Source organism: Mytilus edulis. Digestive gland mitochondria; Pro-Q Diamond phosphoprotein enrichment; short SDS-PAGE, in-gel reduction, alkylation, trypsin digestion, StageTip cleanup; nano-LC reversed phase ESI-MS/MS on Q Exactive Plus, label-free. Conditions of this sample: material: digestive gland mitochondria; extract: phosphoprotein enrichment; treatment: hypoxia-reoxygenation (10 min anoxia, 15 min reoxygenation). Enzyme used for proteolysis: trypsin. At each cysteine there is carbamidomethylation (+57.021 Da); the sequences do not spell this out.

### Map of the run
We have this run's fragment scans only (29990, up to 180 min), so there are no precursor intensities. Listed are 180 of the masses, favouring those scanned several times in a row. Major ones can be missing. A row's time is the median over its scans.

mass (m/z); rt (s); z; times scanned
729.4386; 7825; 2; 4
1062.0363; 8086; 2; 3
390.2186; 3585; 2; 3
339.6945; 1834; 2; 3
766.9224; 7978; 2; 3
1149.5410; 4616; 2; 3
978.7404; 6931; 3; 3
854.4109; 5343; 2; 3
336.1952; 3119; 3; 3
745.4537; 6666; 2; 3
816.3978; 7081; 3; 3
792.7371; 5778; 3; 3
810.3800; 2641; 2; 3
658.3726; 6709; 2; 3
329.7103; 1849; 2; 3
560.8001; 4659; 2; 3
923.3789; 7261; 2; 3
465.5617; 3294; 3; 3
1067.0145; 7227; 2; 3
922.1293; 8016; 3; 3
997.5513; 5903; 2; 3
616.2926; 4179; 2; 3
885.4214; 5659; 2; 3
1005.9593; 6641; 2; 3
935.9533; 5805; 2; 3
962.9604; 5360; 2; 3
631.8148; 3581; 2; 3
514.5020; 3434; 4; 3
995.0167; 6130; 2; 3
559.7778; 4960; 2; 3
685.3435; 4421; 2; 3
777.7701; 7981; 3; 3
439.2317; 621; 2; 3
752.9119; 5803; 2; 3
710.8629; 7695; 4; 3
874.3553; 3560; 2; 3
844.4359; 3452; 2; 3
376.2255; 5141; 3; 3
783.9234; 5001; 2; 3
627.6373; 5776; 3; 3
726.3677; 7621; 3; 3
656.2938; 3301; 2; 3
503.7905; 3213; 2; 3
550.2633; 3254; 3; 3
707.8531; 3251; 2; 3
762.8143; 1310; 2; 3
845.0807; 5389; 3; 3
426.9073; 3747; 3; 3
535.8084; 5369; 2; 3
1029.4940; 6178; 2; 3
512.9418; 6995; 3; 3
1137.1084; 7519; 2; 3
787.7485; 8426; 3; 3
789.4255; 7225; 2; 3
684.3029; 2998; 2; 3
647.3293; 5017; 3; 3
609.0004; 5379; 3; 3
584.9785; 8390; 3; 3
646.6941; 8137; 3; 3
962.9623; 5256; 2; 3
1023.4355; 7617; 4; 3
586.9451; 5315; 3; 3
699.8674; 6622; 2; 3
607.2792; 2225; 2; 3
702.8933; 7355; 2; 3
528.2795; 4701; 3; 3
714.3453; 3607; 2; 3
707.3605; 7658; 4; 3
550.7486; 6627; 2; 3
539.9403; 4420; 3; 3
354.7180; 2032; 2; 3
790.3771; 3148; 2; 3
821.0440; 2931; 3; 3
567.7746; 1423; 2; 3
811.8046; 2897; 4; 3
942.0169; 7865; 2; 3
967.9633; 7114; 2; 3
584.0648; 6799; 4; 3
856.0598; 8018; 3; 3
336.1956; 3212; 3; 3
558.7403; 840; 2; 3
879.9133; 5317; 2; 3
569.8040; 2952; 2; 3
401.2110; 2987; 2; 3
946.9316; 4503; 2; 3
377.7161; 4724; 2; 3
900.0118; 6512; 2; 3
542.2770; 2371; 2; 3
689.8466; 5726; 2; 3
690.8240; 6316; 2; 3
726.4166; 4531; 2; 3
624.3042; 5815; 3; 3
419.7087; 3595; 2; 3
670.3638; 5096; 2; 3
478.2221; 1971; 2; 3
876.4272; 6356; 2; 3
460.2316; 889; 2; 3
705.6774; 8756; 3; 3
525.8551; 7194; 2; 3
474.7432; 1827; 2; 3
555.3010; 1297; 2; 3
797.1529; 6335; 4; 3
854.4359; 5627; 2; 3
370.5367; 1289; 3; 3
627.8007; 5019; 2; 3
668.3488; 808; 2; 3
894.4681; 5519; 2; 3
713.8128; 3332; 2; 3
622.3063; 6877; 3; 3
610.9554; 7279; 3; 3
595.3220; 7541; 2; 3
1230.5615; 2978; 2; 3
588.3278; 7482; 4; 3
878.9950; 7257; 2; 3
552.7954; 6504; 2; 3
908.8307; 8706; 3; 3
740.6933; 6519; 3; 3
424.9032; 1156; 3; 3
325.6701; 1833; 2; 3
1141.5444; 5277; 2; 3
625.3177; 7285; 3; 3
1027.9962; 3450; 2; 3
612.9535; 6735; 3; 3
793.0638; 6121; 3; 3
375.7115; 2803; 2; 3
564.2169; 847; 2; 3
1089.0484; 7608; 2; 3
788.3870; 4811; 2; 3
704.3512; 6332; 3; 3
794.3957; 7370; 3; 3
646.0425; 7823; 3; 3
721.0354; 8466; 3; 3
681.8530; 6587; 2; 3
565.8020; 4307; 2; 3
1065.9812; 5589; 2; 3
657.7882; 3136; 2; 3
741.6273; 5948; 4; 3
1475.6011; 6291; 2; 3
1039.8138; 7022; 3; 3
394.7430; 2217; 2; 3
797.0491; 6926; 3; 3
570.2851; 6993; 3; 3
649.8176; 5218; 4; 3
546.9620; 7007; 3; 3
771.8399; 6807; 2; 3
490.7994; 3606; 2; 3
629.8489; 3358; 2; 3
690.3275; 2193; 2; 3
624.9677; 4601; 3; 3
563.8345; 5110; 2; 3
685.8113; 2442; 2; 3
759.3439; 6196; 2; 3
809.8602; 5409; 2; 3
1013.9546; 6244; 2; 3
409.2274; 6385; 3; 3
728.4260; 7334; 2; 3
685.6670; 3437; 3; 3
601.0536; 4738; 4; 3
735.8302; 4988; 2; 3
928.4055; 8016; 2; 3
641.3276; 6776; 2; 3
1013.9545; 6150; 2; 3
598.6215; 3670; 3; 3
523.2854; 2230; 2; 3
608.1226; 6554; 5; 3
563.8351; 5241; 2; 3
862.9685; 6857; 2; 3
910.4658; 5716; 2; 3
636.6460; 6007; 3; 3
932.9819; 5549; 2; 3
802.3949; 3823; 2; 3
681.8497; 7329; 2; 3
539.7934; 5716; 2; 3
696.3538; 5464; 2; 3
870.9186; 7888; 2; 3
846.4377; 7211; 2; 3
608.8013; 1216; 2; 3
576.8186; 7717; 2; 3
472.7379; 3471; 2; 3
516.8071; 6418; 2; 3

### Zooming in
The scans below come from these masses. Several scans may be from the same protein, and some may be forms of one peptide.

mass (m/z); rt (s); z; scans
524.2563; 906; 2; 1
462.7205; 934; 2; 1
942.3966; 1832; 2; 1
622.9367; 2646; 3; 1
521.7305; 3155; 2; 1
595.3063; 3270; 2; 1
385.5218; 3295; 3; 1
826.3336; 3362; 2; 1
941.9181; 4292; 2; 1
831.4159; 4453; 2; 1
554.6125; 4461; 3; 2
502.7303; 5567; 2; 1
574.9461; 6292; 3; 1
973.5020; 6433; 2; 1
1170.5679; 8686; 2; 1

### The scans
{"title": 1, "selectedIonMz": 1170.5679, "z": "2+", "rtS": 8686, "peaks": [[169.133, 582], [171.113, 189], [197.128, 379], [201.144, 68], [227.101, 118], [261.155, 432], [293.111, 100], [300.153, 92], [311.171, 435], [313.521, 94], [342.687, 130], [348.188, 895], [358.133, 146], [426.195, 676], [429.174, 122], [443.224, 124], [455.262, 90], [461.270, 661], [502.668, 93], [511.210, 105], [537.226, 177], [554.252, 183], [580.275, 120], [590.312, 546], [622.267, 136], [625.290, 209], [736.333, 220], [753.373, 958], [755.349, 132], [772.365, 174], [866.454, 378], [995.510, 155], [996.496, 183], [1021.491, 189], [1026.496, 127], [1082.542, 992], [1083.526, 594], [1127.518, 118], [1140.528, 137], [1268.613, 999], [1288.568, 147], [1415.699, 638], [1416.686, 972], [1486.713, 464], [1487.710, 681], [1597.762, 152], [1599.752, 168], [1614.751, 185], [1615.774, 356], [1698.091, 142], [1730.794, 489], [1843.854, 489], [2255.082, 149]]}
Hits:
  GIEPVNDQAFWSEIYELSNK with an M+1 precursor, 99%
From: IPT/TIG domain-containing protein (MEDL_17794, A0A8S3R8J3)
Interpreted peaks: 169.133: int PV-CO, 171.113: b2, 197.128: int PV, 227.101: int EP, 261.155: y2, 293.111: int YE, 300.153: b3, 311.171: int PVN, 348.188: y3, 358.133: int NDQ, 426.195: int PVND, 429.174: int NDQA, 461.270: y4, 554.252: int PVNDQ, 590.312: y5, 625.290: int PVNDQA, 753.373: y6, 866.454: y7, 995.510: y8, 1082.542: y9, 1268.613: y10, 1415.699: y11, 1486.713: y12, 1487.710: y12+i, 1597.762: y13-NH3, 1614.751: y13, 1843.854: y15

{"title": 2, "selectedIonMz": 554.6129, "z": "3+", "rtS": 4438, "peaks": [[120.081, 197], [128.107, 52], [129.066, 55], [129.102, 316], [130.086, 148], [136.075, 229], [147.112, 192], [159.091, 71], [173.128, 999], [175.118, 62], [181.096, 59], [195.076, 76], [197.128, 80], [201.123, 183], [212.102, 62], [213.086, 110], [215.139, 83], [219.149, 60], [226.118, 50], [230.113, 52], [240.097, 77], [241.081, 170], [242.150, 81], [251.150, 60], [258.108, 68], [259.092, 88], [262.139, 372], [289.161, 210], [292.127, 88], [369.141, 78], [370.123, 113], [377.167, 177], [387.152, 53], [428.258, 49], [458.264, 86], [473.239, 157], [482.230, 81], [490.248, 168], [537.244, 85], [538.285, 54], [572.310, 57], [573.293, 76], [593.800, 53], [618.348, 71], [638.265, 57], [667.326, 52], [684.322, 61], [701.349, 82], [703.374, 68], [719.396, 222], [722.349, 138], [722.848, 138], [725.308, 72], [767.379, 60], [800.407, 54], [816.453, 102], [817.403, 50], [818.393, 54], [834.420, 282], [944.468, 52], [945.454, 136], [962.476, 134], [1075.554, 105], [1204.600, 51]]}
Hits:
  SLQEELQN[+0.9840]TKIDDK, 99%
From: RDX (MEDL_36806, A0A8S3T3C9)
Interpreted peaks: 129.102: y1-H2O, 130.086: y1-NH3, 147.112: y1, 173.128: a2, 201.123: b2, 230.113: int QE-CO, 240.097: int QE-H2O, 241.081: int EE-H2O, 242.150: int LQ, 258.108: int QE, 259.092: int EE, 262.139: y2, 369.141: int QEE-H2O, 377.167: y3, 387.152: int QEE, 490.248: y4, 538.285: y9^2, 593.800: y10-H2O^2, 618.348: y5, 667.326: y11^2, 719.396: y6, 722.349: y12-H2O^2, 722.848: y12-NH3^2, 834.420: y7, 944.468: y8-H2O, 945.454: y8-NH3, 962.476: y8, 1075.554: y9, 1204.600: y10

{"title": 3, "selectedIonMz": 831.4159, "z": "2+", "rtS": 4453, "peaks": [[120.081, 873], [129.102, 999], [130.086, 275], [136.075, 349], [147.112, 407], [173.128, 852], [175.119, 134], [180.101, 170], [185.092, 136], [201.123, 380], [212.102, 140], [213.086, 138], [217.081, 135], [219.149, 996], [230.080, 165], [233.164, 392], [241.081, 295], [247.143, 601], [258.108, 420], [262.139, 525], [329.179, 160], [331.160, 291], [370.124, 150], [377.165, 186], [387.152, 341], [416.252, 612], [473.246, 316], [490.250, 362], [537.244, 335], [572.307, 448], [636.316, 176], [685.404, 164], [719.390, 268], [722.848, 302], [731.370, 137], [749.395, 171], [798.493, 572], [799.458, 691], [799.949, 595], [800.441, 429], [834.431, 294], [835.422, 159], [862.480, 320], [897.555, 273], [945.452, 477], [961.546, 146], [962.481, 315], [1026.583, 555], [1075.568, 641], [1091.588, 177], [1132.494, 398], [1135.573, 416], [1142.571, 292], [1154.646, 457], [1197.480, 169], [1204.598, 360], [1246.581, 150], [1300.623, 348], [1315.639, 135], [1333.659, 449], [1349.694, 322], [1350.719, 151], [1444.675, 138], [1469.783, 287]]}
Same neutral mass as scan 2, at another charge and at about the same time. Recurring here: that scan's y2, y3, y4, y6, y7, y8, y9 and y10.
Hits:
  SLQEELQN[+0.9840]TKIDDK, 98%
From: RDX (MEDL_36806, A0A8S3T3C9)
Interpreted peaks: 129.102: y1-H2O, 130.086: y1-NH3, 147.112: y1, 173.128: a2, 201.123: b2, 262.139: y2, 329.179: b3, 377.165: y3, 387.152: int QEE, 490.250: y4, 719.390: y6, 722.848: y12-NH3^2, 731.370: y12^2, 834.431: y7, 945.452: y8-NH3, 962.481: y8, 1075.568: y9, 1204.598: y10, 1315.639: y11-H2O, 1333.659: y11, 1444.675: y12-NH3

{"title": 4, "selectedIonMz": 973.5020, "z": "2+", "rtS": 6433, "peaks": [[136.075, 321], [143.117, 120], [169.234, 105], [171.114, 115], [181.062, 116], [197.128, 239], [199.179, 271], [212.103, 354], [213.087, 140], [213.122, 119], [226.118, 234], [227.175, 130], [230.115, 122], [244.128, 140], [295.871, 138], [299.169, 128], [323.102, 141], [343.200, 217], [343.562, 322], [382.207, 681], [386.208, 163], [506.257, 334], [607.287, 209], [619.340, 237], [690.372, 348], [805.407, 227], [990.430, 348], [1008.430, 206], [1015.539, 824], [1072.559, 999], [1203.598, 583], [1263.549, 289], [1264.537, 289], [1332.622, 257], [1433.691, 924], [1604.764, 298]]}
Hits:
  AVQTITEMGPIDALTGNSK, 99%
From: IPT/TIG domain-containing protein (MEDL_17794, A0A8S3R8J3)
Interpreted peaks: 143.117: a2, 171.114: b2, 299.169: b3, 343.200: int QTI, 382.207: b4-H2O, 506.257: y5, 619.340: y6, 690.372: y7, 805.407: y8, 1015.539: y10, 1072.559: y11, 1203.598: y12, 1433.691: y14

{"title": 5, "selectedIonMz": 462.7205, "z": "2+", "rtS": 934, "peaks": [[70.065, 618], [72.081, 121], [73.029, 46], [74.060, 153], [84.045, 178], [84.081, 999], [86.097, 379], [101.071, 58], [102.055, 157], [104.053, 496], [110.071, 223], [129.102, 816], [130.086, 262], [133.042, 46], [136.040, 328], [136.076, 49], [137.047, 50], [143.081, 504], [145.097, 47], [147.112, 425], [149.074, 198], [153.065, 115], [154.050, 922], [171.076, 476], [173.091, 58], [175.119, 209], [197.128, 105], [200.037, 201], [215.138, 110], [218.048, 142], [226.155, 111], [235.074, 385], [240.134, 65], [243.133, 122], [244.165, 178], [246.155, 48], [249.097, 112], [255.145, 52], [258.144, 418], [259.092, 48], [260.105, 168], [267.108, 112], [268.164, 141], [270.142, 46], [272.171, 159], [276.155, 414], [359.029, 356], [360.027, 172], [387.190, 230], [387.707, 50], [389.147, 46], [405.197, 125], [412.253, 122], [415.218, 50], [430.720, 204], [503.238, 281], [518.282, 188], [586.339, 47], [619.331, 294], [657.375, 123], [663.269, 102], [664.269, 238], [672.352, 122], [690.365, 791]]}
Hits:
  SM[+15.9949]ATLEEK, 99%
From: RDX (MEDL_36806, A0A8S3T3C9)
Interpreted peaks: 74.060: Imm-T, 84.045: Imm-E-H2O, 84.081: Imm-K-NH3, 86.097: Imm-L/I, 102.055: Imm-E, 104.053: Imm-M, 129.102: y1-H2O, 130.086: y1-NH3, 147.112: y1, 171.076: b2-CH4SO, 235.074: b2, 258.144: y2-H2O, 276.155: y2, 387.190: y3-H2O, 389.147: b4-H2O, 405.197: y3, 415.218: int ATLE, 430.720: precursor-CH4SO^2, 518.282: y4, 619.331: y5, 672.352: y6-H2O, 690.365: y6

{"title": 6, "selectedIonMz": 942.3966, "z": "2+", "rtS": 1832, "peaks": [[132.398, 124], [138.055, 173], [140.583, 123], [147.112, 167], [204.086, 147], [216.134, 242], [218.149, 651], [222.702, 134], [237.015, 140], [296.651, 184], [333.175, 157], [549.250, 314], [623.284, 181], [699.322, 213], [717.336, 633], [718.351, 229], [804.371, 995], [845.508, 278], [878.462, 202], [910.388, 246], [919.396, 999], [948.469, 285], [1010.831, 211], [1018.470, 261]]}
Hits:
  SKEM[+15.9949]EDEVDSPATDDAK with an M+1 precursor, 99%
From: NPTN (MEDL_52578, A0A8S3UDJ7)
Interpreted peaks: 147.112: y1, 216.134: b2, 218.149: y2, 333.175: y3, 549.250: y5, 717.336: y7, 804.371: y8, 919.396: y9, 1018.470: y10

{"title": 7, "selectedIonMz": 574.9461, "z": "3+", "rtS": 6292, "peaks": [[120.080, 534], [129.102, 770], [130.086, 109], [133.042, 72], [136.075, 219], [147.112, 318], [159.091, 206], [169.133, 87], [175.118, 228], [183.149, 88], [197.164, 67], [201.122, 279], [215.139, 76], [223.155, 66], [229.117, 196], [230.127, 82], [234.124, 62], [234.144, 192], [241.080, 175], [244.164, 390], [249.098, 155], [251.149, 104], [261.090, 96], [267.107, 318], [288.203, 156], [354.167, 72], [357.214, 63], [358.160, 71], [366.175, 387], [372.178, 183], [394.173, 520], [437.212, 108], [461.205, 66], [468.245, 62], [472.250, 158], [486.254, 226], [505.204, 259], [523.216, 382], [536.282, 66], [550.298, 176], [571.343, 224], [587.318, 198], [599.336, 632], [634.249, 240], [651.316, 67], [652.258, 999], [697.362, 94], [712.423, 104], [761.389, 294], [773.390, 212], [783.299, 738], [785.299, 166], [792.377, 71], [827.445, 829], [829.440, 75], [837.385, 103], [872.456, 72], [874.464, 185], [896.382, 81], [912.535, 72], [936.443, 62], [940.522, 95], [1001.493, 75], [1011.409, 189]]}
Hits:
  KVEEIIDLMEECSK, 99%
From: IPT/TIG domain-containing protein (MEDL_17794, A0A8S3R8J3)
Interpreted peaks: 129.102: y1-H2O, 130.086: y1-NH3, 133.042: Imm-C(cam), 147.112: y1, 201.122: int VE-CO, 229.117: int VE, 234.144: y2, 261.090: int ME, 354.167: int EEI-H2O, 357.214: b3, 358.160: int VEE, 372.178: int EEI, 394.173: y3, 468.245: b4-H2O, 486.254: b4, 505.204: y4-H2O, 523.216: y4, 571.343: a5, 599.336: b5, 634.249: y5-H2O, 652.258: y5, 712.423: b6, 783.299: y6, 827.445: b7, 896.382: y7, 1011.409: y8

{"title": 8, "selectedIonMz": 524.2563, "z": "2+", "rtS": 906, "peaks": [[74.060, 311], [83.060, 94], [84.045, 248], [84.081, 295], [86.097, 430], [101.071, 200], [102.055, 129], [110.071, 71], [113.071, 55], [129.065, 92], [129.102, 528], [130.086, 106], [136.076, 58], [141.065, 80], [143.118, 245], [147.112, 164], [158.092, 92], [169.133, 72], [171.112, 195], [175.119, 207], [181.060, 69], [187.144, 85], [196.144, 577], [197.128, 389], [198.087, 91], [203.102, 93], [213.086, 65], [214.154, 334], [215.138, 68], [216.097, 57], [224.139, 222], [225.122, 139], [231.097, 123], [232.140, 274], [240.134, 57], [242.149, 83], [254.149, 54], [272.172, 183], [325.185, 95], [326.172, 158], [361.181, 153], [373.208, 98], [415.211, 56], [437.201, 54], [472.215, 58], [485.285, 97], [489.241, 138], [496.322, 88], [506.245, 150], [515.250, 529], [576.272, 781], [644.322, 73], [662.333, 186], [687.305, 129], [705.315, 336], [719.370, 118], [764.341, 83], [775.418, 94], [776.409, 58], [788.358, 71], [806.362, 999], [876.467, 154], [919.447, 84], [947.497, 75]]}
Hits:
  QLTESQEGR, 99%
From: NPTN (MEDL_52578, A0A8S3UDJ7)
Interpreted peaks: 74.060: Imm-T, 84.045: Imm-E-H2O, 86.097: Imm-L/I, 101.071: a1, 102.055: Imm-E, 158.092: y1-NH3, 175.119: y1, 187.144: int LT-CO, 197.128: int LT-H2O, 198.087: int SQ-H2O, 203.102: int TE-CO, 213.086: int TE-H2O, 214.154: a2, 215.138: int LT, 216.097: int SQ, 224.139: b2-H2O, 225.122: b2-NH3, 231.097: int TE, 232.140: y2, 242.149: b2, 325.185: b3-H2O, 326.172: b3-NH3, 361.181: y3, 472.215: y4-NH3, 489.241: y4, 515.250: precursor-H2O^2, 576.272: y5, 687.305: y6-H2O, 705.315: y6, 788.358: y7-H2O, 806.362: y7, 919.447: y8

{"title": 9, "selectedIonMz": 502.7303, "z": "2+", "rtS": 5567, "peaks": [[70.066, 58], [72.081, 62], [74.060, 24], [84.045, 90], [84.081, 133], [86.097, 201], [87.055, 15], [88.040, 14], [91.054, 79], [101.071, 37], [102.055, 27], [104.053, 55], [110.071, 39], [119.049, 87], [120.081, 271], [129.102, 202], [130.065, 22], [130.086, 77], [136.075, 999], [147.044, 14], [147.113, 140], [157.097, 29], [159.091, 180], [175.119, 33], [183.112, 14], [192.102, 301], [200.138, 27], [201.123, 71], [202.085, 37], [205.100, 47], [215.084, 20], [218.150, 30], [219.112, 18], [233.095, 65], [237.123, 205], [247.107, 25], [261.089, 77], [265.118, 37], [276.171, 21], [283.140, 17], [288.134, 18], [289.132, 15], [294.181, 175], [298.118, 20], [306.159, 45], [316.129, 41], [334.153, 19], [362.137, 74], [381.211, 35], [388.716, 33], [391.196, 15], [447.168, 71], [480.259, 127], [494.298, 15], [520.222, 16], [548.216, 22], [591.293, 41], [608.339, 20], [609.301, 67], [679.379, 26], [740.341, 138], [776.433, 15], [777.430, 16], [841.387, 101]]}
Hits:
  YTMEWFK, 99%
From: NPTN (MEDL_52578, A0A8S3UDJ7)
Interpreted peaks: 74.060: Imm-T, 84.045: Imm-E-H2O, 84.081: Imm-K-NH3, 102.055: Imm-E, 104.053: Imm-M, 120.081: Imm-F, 129.102: y1-H2O, 130.086: y1-NH3, 136.075: Imm-Y, 147.113: y1, 159.091: Imm-W, 205.100: int TM-CO, 215.084: int TM-H2O, 233.095: int TM, 237.123: a2, 247.107: b2-H2O, 261.089: int ME, 265.118: b2, 276.171: y2-H2O, 288.134: int EW-CO, 294.181: y2, 298.118: int EW-H2O, 306.159: int WF-CO, 316.129: int EW, 334.153: int WF, 362.137: int TME, 447.168: int MEW, 480.259: y3, 548.216: int TMEW, 591.293: y4-H2O, 609.301: y4, 740.341: y5, 841.387: y6

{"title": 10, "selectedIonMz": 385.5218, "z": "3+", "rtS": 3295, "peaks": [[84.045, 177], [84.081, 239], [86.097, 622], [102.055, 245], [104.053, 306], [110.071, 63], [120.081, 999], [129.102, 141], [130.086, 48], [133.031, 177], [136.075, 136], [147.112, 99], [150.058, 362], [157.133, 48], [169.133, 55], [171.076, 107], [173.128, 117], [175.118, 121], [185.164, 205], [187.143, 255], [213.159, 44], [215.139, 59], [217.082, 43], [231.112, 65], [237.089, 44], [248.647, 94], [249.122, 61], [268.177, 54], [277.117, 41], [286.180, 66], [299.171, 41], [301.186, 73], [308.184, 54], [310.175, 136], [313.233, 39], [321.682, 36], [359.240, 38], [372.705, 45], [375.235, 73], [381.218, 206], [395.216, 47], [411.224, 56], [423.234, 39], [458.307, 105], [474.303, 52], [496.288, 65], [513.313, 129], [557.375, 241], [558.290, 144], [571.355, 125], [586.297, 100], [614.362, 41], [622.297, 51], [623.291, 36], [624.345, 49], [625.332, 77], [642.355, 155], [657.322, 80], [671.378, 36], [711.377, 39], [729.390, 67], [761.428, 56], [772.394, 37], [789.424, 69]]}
Hits:
  KRIDEFESM, 99%
From: RDX (MEDL_36806, A0A8S3T3C9)
Interpreted peaks: 84.045: Imm-E-H2O, 84.081: Imm-K-NH3, 86.097: Imm-L/I, 102.055: Imm-E, 104.053: Imm-M, 120.081: Imm-F, 150.058: y1, 217.082: int ES, 237.089: y2, 248.647: b4-NH3^2, 249.122: int EF-CO, 268.177: b2-NH3, 277.117: int EF, 321.682: b5^2, 395.216: b6^2, 496.288: b4-NH3, 513.313: b4, 614.362: a5, 624.345: b5-H2O, 625.332: b5-NH3, 642.355: b5, 761.428: a6, 772.394: b6-NH3, 789.424: b6

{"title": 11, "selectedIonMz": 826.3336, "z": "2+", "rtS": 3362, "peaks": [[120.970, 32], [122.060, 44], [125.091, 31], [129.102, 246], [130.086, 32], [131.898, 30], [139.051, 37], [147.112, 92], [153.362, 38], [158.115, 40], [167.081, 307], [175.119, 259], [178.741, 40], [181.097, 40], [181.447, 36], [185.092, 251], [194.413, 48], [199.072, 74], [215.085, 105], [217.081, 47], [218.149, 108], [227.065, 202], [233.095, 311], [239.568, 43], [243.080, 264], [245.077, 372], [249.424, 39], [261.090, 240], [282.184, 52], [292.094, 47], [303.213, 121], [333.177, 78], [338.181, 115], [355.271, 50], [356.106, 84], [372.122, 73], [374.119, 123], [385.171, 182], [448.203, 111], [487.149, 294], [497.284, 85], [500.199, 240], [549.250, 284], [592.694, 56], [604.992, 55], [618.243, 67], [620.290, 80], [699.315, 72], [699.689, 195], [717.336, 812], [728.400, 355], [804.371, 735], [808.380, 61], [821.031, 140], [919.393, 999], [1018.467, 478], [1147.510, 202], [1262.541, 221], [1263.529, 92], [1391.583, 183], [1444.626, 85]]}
Hits:
  EMEDEVDSPATDDAK, 99%
From: NPTN (MEDL_52578, A0A8S3UDJ7)
Interpreted peaks: 129.102: y1-H2O, 130.086: y1-NH3, 147.112: y1, 167.081: int SP-H2O, 185.092: int SP, 199.072: int TD-H2O, 217.081: int TD, 218.149: y2, 227.065: int ED-H2O, 233.095: a2, 243.080: b2-H2O, 245.077: int ED, 261.090: b2, 333.177: y3, 356.106: int EDE-H2O, 372.122: b3-H2O, 374.119: int EDE, 385.171: int PATD, 448.203: y4, 487.149: b4-H2O, 500.199: int PATDD, 549.250: y5, 620.290: y6, 717.336: y7, 804.371: y8, 919.393: y9, 1018.467: y10, 1147.510: y11, 1262.541: y12, 1391.583: y13

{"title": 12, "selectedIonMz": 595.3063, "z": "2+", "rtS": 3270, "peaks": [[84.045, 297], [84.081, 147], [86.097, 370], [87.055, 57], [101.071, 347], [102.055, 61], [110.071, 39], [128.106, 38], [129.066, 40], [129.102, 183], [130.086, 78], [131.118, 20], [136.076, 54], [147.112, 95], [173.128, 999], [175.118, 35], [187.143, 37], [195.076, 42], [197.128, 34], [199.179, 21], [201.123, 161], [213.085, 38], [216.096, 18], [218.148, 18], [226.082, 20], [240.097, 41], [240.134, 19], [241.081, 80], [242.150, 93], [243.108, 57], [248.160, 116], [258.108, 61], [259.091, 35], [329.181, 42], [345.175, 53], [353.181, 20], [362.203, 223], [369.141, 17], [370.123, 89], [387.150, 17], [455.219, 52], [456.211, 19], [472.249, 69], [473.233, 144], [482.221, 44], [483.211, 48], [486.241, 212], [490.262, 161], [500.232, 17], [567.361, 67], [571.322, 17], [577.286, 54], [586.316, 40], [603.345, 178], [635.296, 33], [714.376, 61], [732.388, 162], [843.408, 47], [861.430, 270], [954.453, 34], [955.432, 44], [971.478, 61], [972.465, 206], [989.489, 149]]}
Compared with scan 2, this peptide measures about 472.22 Da lighter. The peaks in common include that scan's b2 and y1. Moved by the same mass: that scan's y7 to 362.203 (y3 here), y8 to 490.262 (y4 here), y9 to 603.345 (y5 here), y10 to 732.388 (y6 here).
Hits:
  SLQEELQNTK, 99%
From: RDX (MEDL_36806, A0A8S3T3C9)
Interpreted peaks: 84.045: Imm-E-H2O, 84.081: Imm-K-NH3, 86.097: Imm-L/I, 87.055: Imm-N, 101.071: Imm-Q, 102.055: Imm-E, 129.102: y1-H2O, 130.086: y1-NH3, 147.112: y1, 173.128: a2, 201.123: b2, 216.096: int NT, 240.097: int QE-H2O, 241.081: int EE-H2O, 242.150: int LQ, 243.108: int QN, 248.160: y2, 258.108: int QE, 259.091: int EE, 329.181: b3, 345.175: y3-NH3, 362.203: y3, 369.141: int QEE-H2O, 387.150: int QEE, 472.249: y4-H2O, 473.233: y4-NH3, 486.241: y8-H2O^2, 490.262: y4, 500.232: int LQEE, 586.316: y5-NH3, 603.345: y5, 714.376: y6-H2O, 732.388: y6, 861.430: y7, 971.478: y8-H2O, 972.465: y8-NH3, 989.489: y8

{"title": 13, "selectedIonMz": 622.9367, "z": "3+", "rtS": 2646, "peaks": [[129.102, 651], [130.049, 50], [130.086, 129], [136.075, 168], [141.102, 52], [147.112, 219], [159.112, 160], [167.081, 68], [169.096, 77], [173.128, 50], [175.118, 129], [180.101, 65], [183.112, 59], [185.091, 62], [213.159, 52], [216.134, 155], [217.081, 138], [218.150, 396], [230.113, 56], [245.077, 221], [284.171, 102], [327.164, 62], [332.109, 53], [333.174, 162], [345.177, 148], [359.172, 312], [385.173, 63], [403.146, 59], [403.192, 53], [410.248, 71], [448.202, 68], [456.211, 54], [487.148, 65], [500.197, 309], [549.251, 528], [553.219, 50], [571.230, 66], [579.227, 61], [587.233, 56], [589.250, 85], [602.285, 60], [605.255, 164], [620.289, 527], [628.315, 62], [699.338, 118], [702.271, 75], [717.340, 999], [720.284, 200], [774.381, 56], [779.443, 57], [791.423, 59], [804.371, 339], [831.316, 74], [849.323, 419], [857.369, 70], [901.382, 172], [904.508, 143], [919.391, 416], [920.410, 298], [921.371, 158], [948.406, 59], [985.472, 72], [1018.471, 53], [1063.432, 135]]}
Against scan 11, this peptide measures about 215.14 Da heavier. Recurring here: that scan's y3, y4, y5, y6, y7, y8, y9 and y10.
Hits:
  SKEMEDEVDSPATDDAK, 99%
From: NPTN (MEDL_52578, A0A8S3UDJ7)
Interpreted peaks: 129.102: y1-H2O, 130.086: y1-NH3, 141.102: int PA-CO, 147.112: y1, 167.081: int SP-H2O, 169.096: int PA, 185.091: int SP, 216.134: b2, 217.081: int TD, 218.150: y2, 245.077: int ED, 327.164: b3-H2O, 332.109: int TDD, 333.174: y3, 345.177: b3, 359.172: y7^2, 385.173: int PATD, 403.146: int ATDD, 448.202: y4, 500.197: int PATDD, 549.251: y5, 602.285: y6-H2O, 605.255: b5, 620.289: y6, 699.338: y7-H2O, 702.271: b6-H2O, 717.340: y7, 720.284: b6, 804.371: y8, 831.316: b7-H2O, 849.323: b7, 901.382: y9-H2O, 919.391: y9, 948.406: b8, 1018.471: y10, 1063.432: b9

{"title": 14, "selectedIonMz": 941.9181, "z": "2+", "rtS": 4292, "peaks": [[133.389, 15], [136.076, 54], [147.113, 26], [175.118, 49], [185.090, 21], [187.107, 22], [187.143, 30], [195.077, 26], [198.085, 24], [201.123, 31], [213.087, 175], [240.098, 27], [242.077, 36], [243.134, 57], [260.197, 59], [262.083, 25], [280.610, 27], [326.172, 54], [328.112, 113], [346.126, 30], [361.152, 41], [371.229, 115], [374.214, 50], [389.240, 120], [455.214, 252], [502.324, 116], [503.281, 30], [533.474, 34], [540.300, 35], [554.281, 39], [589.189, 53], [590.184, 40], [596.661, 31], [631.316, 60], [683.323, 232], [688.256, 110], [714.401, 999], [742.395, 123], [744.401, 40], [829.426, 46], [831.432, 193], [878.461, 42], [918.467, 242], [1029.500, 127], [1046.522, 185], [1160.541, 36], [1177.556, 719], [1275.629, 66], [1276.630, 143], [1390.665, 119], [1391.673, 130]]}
Hits:
  ESEM[+15.9949]NVMQSSLEQAQR, 99%
From: RDX (MEDL_36806, A0A8S3T3C9)
Interpreted peaks: 175.118: y1, 201.123: int SL, 243.134: int LE, 262.083: int M[+15.9949]N, 328.112: b3-H2O, 346.126: b3, 361.152: int M[+15.9949]NV, 374.214: y3, 589.189: b5-H2O, 590.184: b5-NH3, 631.316: y5, 688.256: b6-H2O, 744.401: y6, 831.432: y7, 918.467: y8, 1029.500: y9-NH3, 1046.522: y9, 1160.541: y10-NH3, 1177.556: y10, 1276.630: y11, 1390.665: y12, 1391.673: y12+i

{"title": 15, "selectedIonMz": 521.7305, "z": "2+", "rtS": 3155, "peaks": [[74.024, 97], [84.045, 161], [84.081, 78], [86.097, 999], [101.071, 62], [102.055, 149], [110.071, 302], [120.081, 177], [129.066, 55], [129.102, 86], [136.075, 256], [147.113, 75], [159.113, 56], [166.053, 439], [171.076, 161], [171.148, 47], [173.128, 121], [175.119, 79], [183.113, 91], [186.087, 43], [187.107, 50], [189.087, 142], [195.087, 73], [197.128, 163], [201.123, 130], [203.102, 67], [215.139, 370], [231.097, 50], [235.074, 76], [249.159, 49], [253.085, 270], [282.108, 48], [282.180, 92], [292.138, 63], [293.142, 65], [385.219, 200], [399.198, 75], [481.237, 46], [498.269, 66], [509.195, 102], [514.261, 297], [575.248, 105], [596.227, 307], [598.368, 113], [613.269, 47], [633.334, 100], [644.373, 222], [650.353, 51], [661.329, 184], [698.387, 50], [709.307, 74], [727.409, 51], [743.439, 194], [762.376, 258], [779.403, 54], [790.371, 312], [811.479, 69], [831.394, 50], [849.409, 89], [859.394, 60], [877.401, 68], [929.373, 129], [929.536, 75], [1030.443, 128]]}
Hits:
  RIDEFESM[+15.9949], 99%
From: RDX (MEDL_36806, A0A8S3T3C9)
Interpreted peaks: 84.045: Imm-E-H2O, 86.097: Imm-L/I, 102.055: Imm-E, 120.081: Imm-F, 166.053: y1, 189.087: y2-CH4SO, 235.074: y2-H2O, 253.085: y2, 385.219: b3, 514.261: b4, 633.334: a5, 661.329: b5, 762.376: a6, 790.371: b6, 849.409: a7, 859.394: b7-H2O, 877.401: b7

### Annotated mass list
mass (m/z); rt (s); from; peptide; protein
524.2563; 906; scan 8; QLTESQEGR; NPTN (A0A8S3UDJ7)
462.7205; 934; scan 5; SM[+15.9949]ATLEEK; RDX (A0A8S3T3C9)
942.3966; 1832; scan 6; SKEM[+15.9949]EDEVDSPATDDAK with an M+1 precursor; NPTN (A0A8S3UDJ7)
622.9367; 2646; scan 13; SKEMEDEVDSPATDDAK; NPTN (A0A8S3UDJ7)
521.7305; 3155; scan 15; RIDEFESM[+15.9949]; RDX (A0A8S3T3C9)
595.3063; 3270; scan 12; SLQEELQNTK; RDX (A0A8S3T3C9)
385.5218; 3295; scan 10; KRIDEFESM; RDX (A0A8S3T3C9)
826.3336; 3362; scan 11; EMEDEVDSPATDDAK; NPTN (A0A8S3UDJ7)
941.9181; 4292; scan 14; ESEM[+15.9949]NVMQSSLEQAQR; RDX (A0A8S3T3C9)
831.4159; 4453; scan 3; SLQEELQN[+0.9840]TKIDDK; RDX (A0A8S3T3C9)
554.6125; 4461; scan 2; SLQEELQN[+0.9840]TKIDDK; RDX (A0A8S3T3C9)
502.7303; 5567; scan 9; YTMEWFK; NPTN (A0A8S3UDJ7)
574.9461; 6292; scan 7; KVEEIIDLMEECSK; IPT/TIG domain-containing protein (A0A8S3R8J3)
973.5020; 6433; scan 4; AVQTITEMGPIDALTGNSK; IPT/TIG domain-containing protein (A0A8S3R8J3)
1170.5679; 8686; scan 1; GIEPVNDQAFWSEIYELSNK with an M+1 precursor; IPT/TIG domain-containing protein (A0A8S3R8J3)

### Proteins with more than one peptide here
- Scans 1, 4 and 7: 3 peptides of IPT/TIG domain-containing protein (MEDL_17794, A0A8S3R8J3). These scans cover residues 1005-1023, 1324-1343 and 1389-1402 of its 1404 residues.
- Scans 2, 3, 5, 10, 12, 14 and 15: 6 peptides of RDX (MEDL_36806, A0A8S3T3C9). These scans cover residues 424-447, 552-565 and 597-605 of its 605 residues.
- Scans 6, 8, 9, 11 and 13: 4 peptides of NPTN (MEDL_52578, A0A8S3UDJ7). These scans cover residues 160-166, 170-178 and 348-364 of its 379 residues.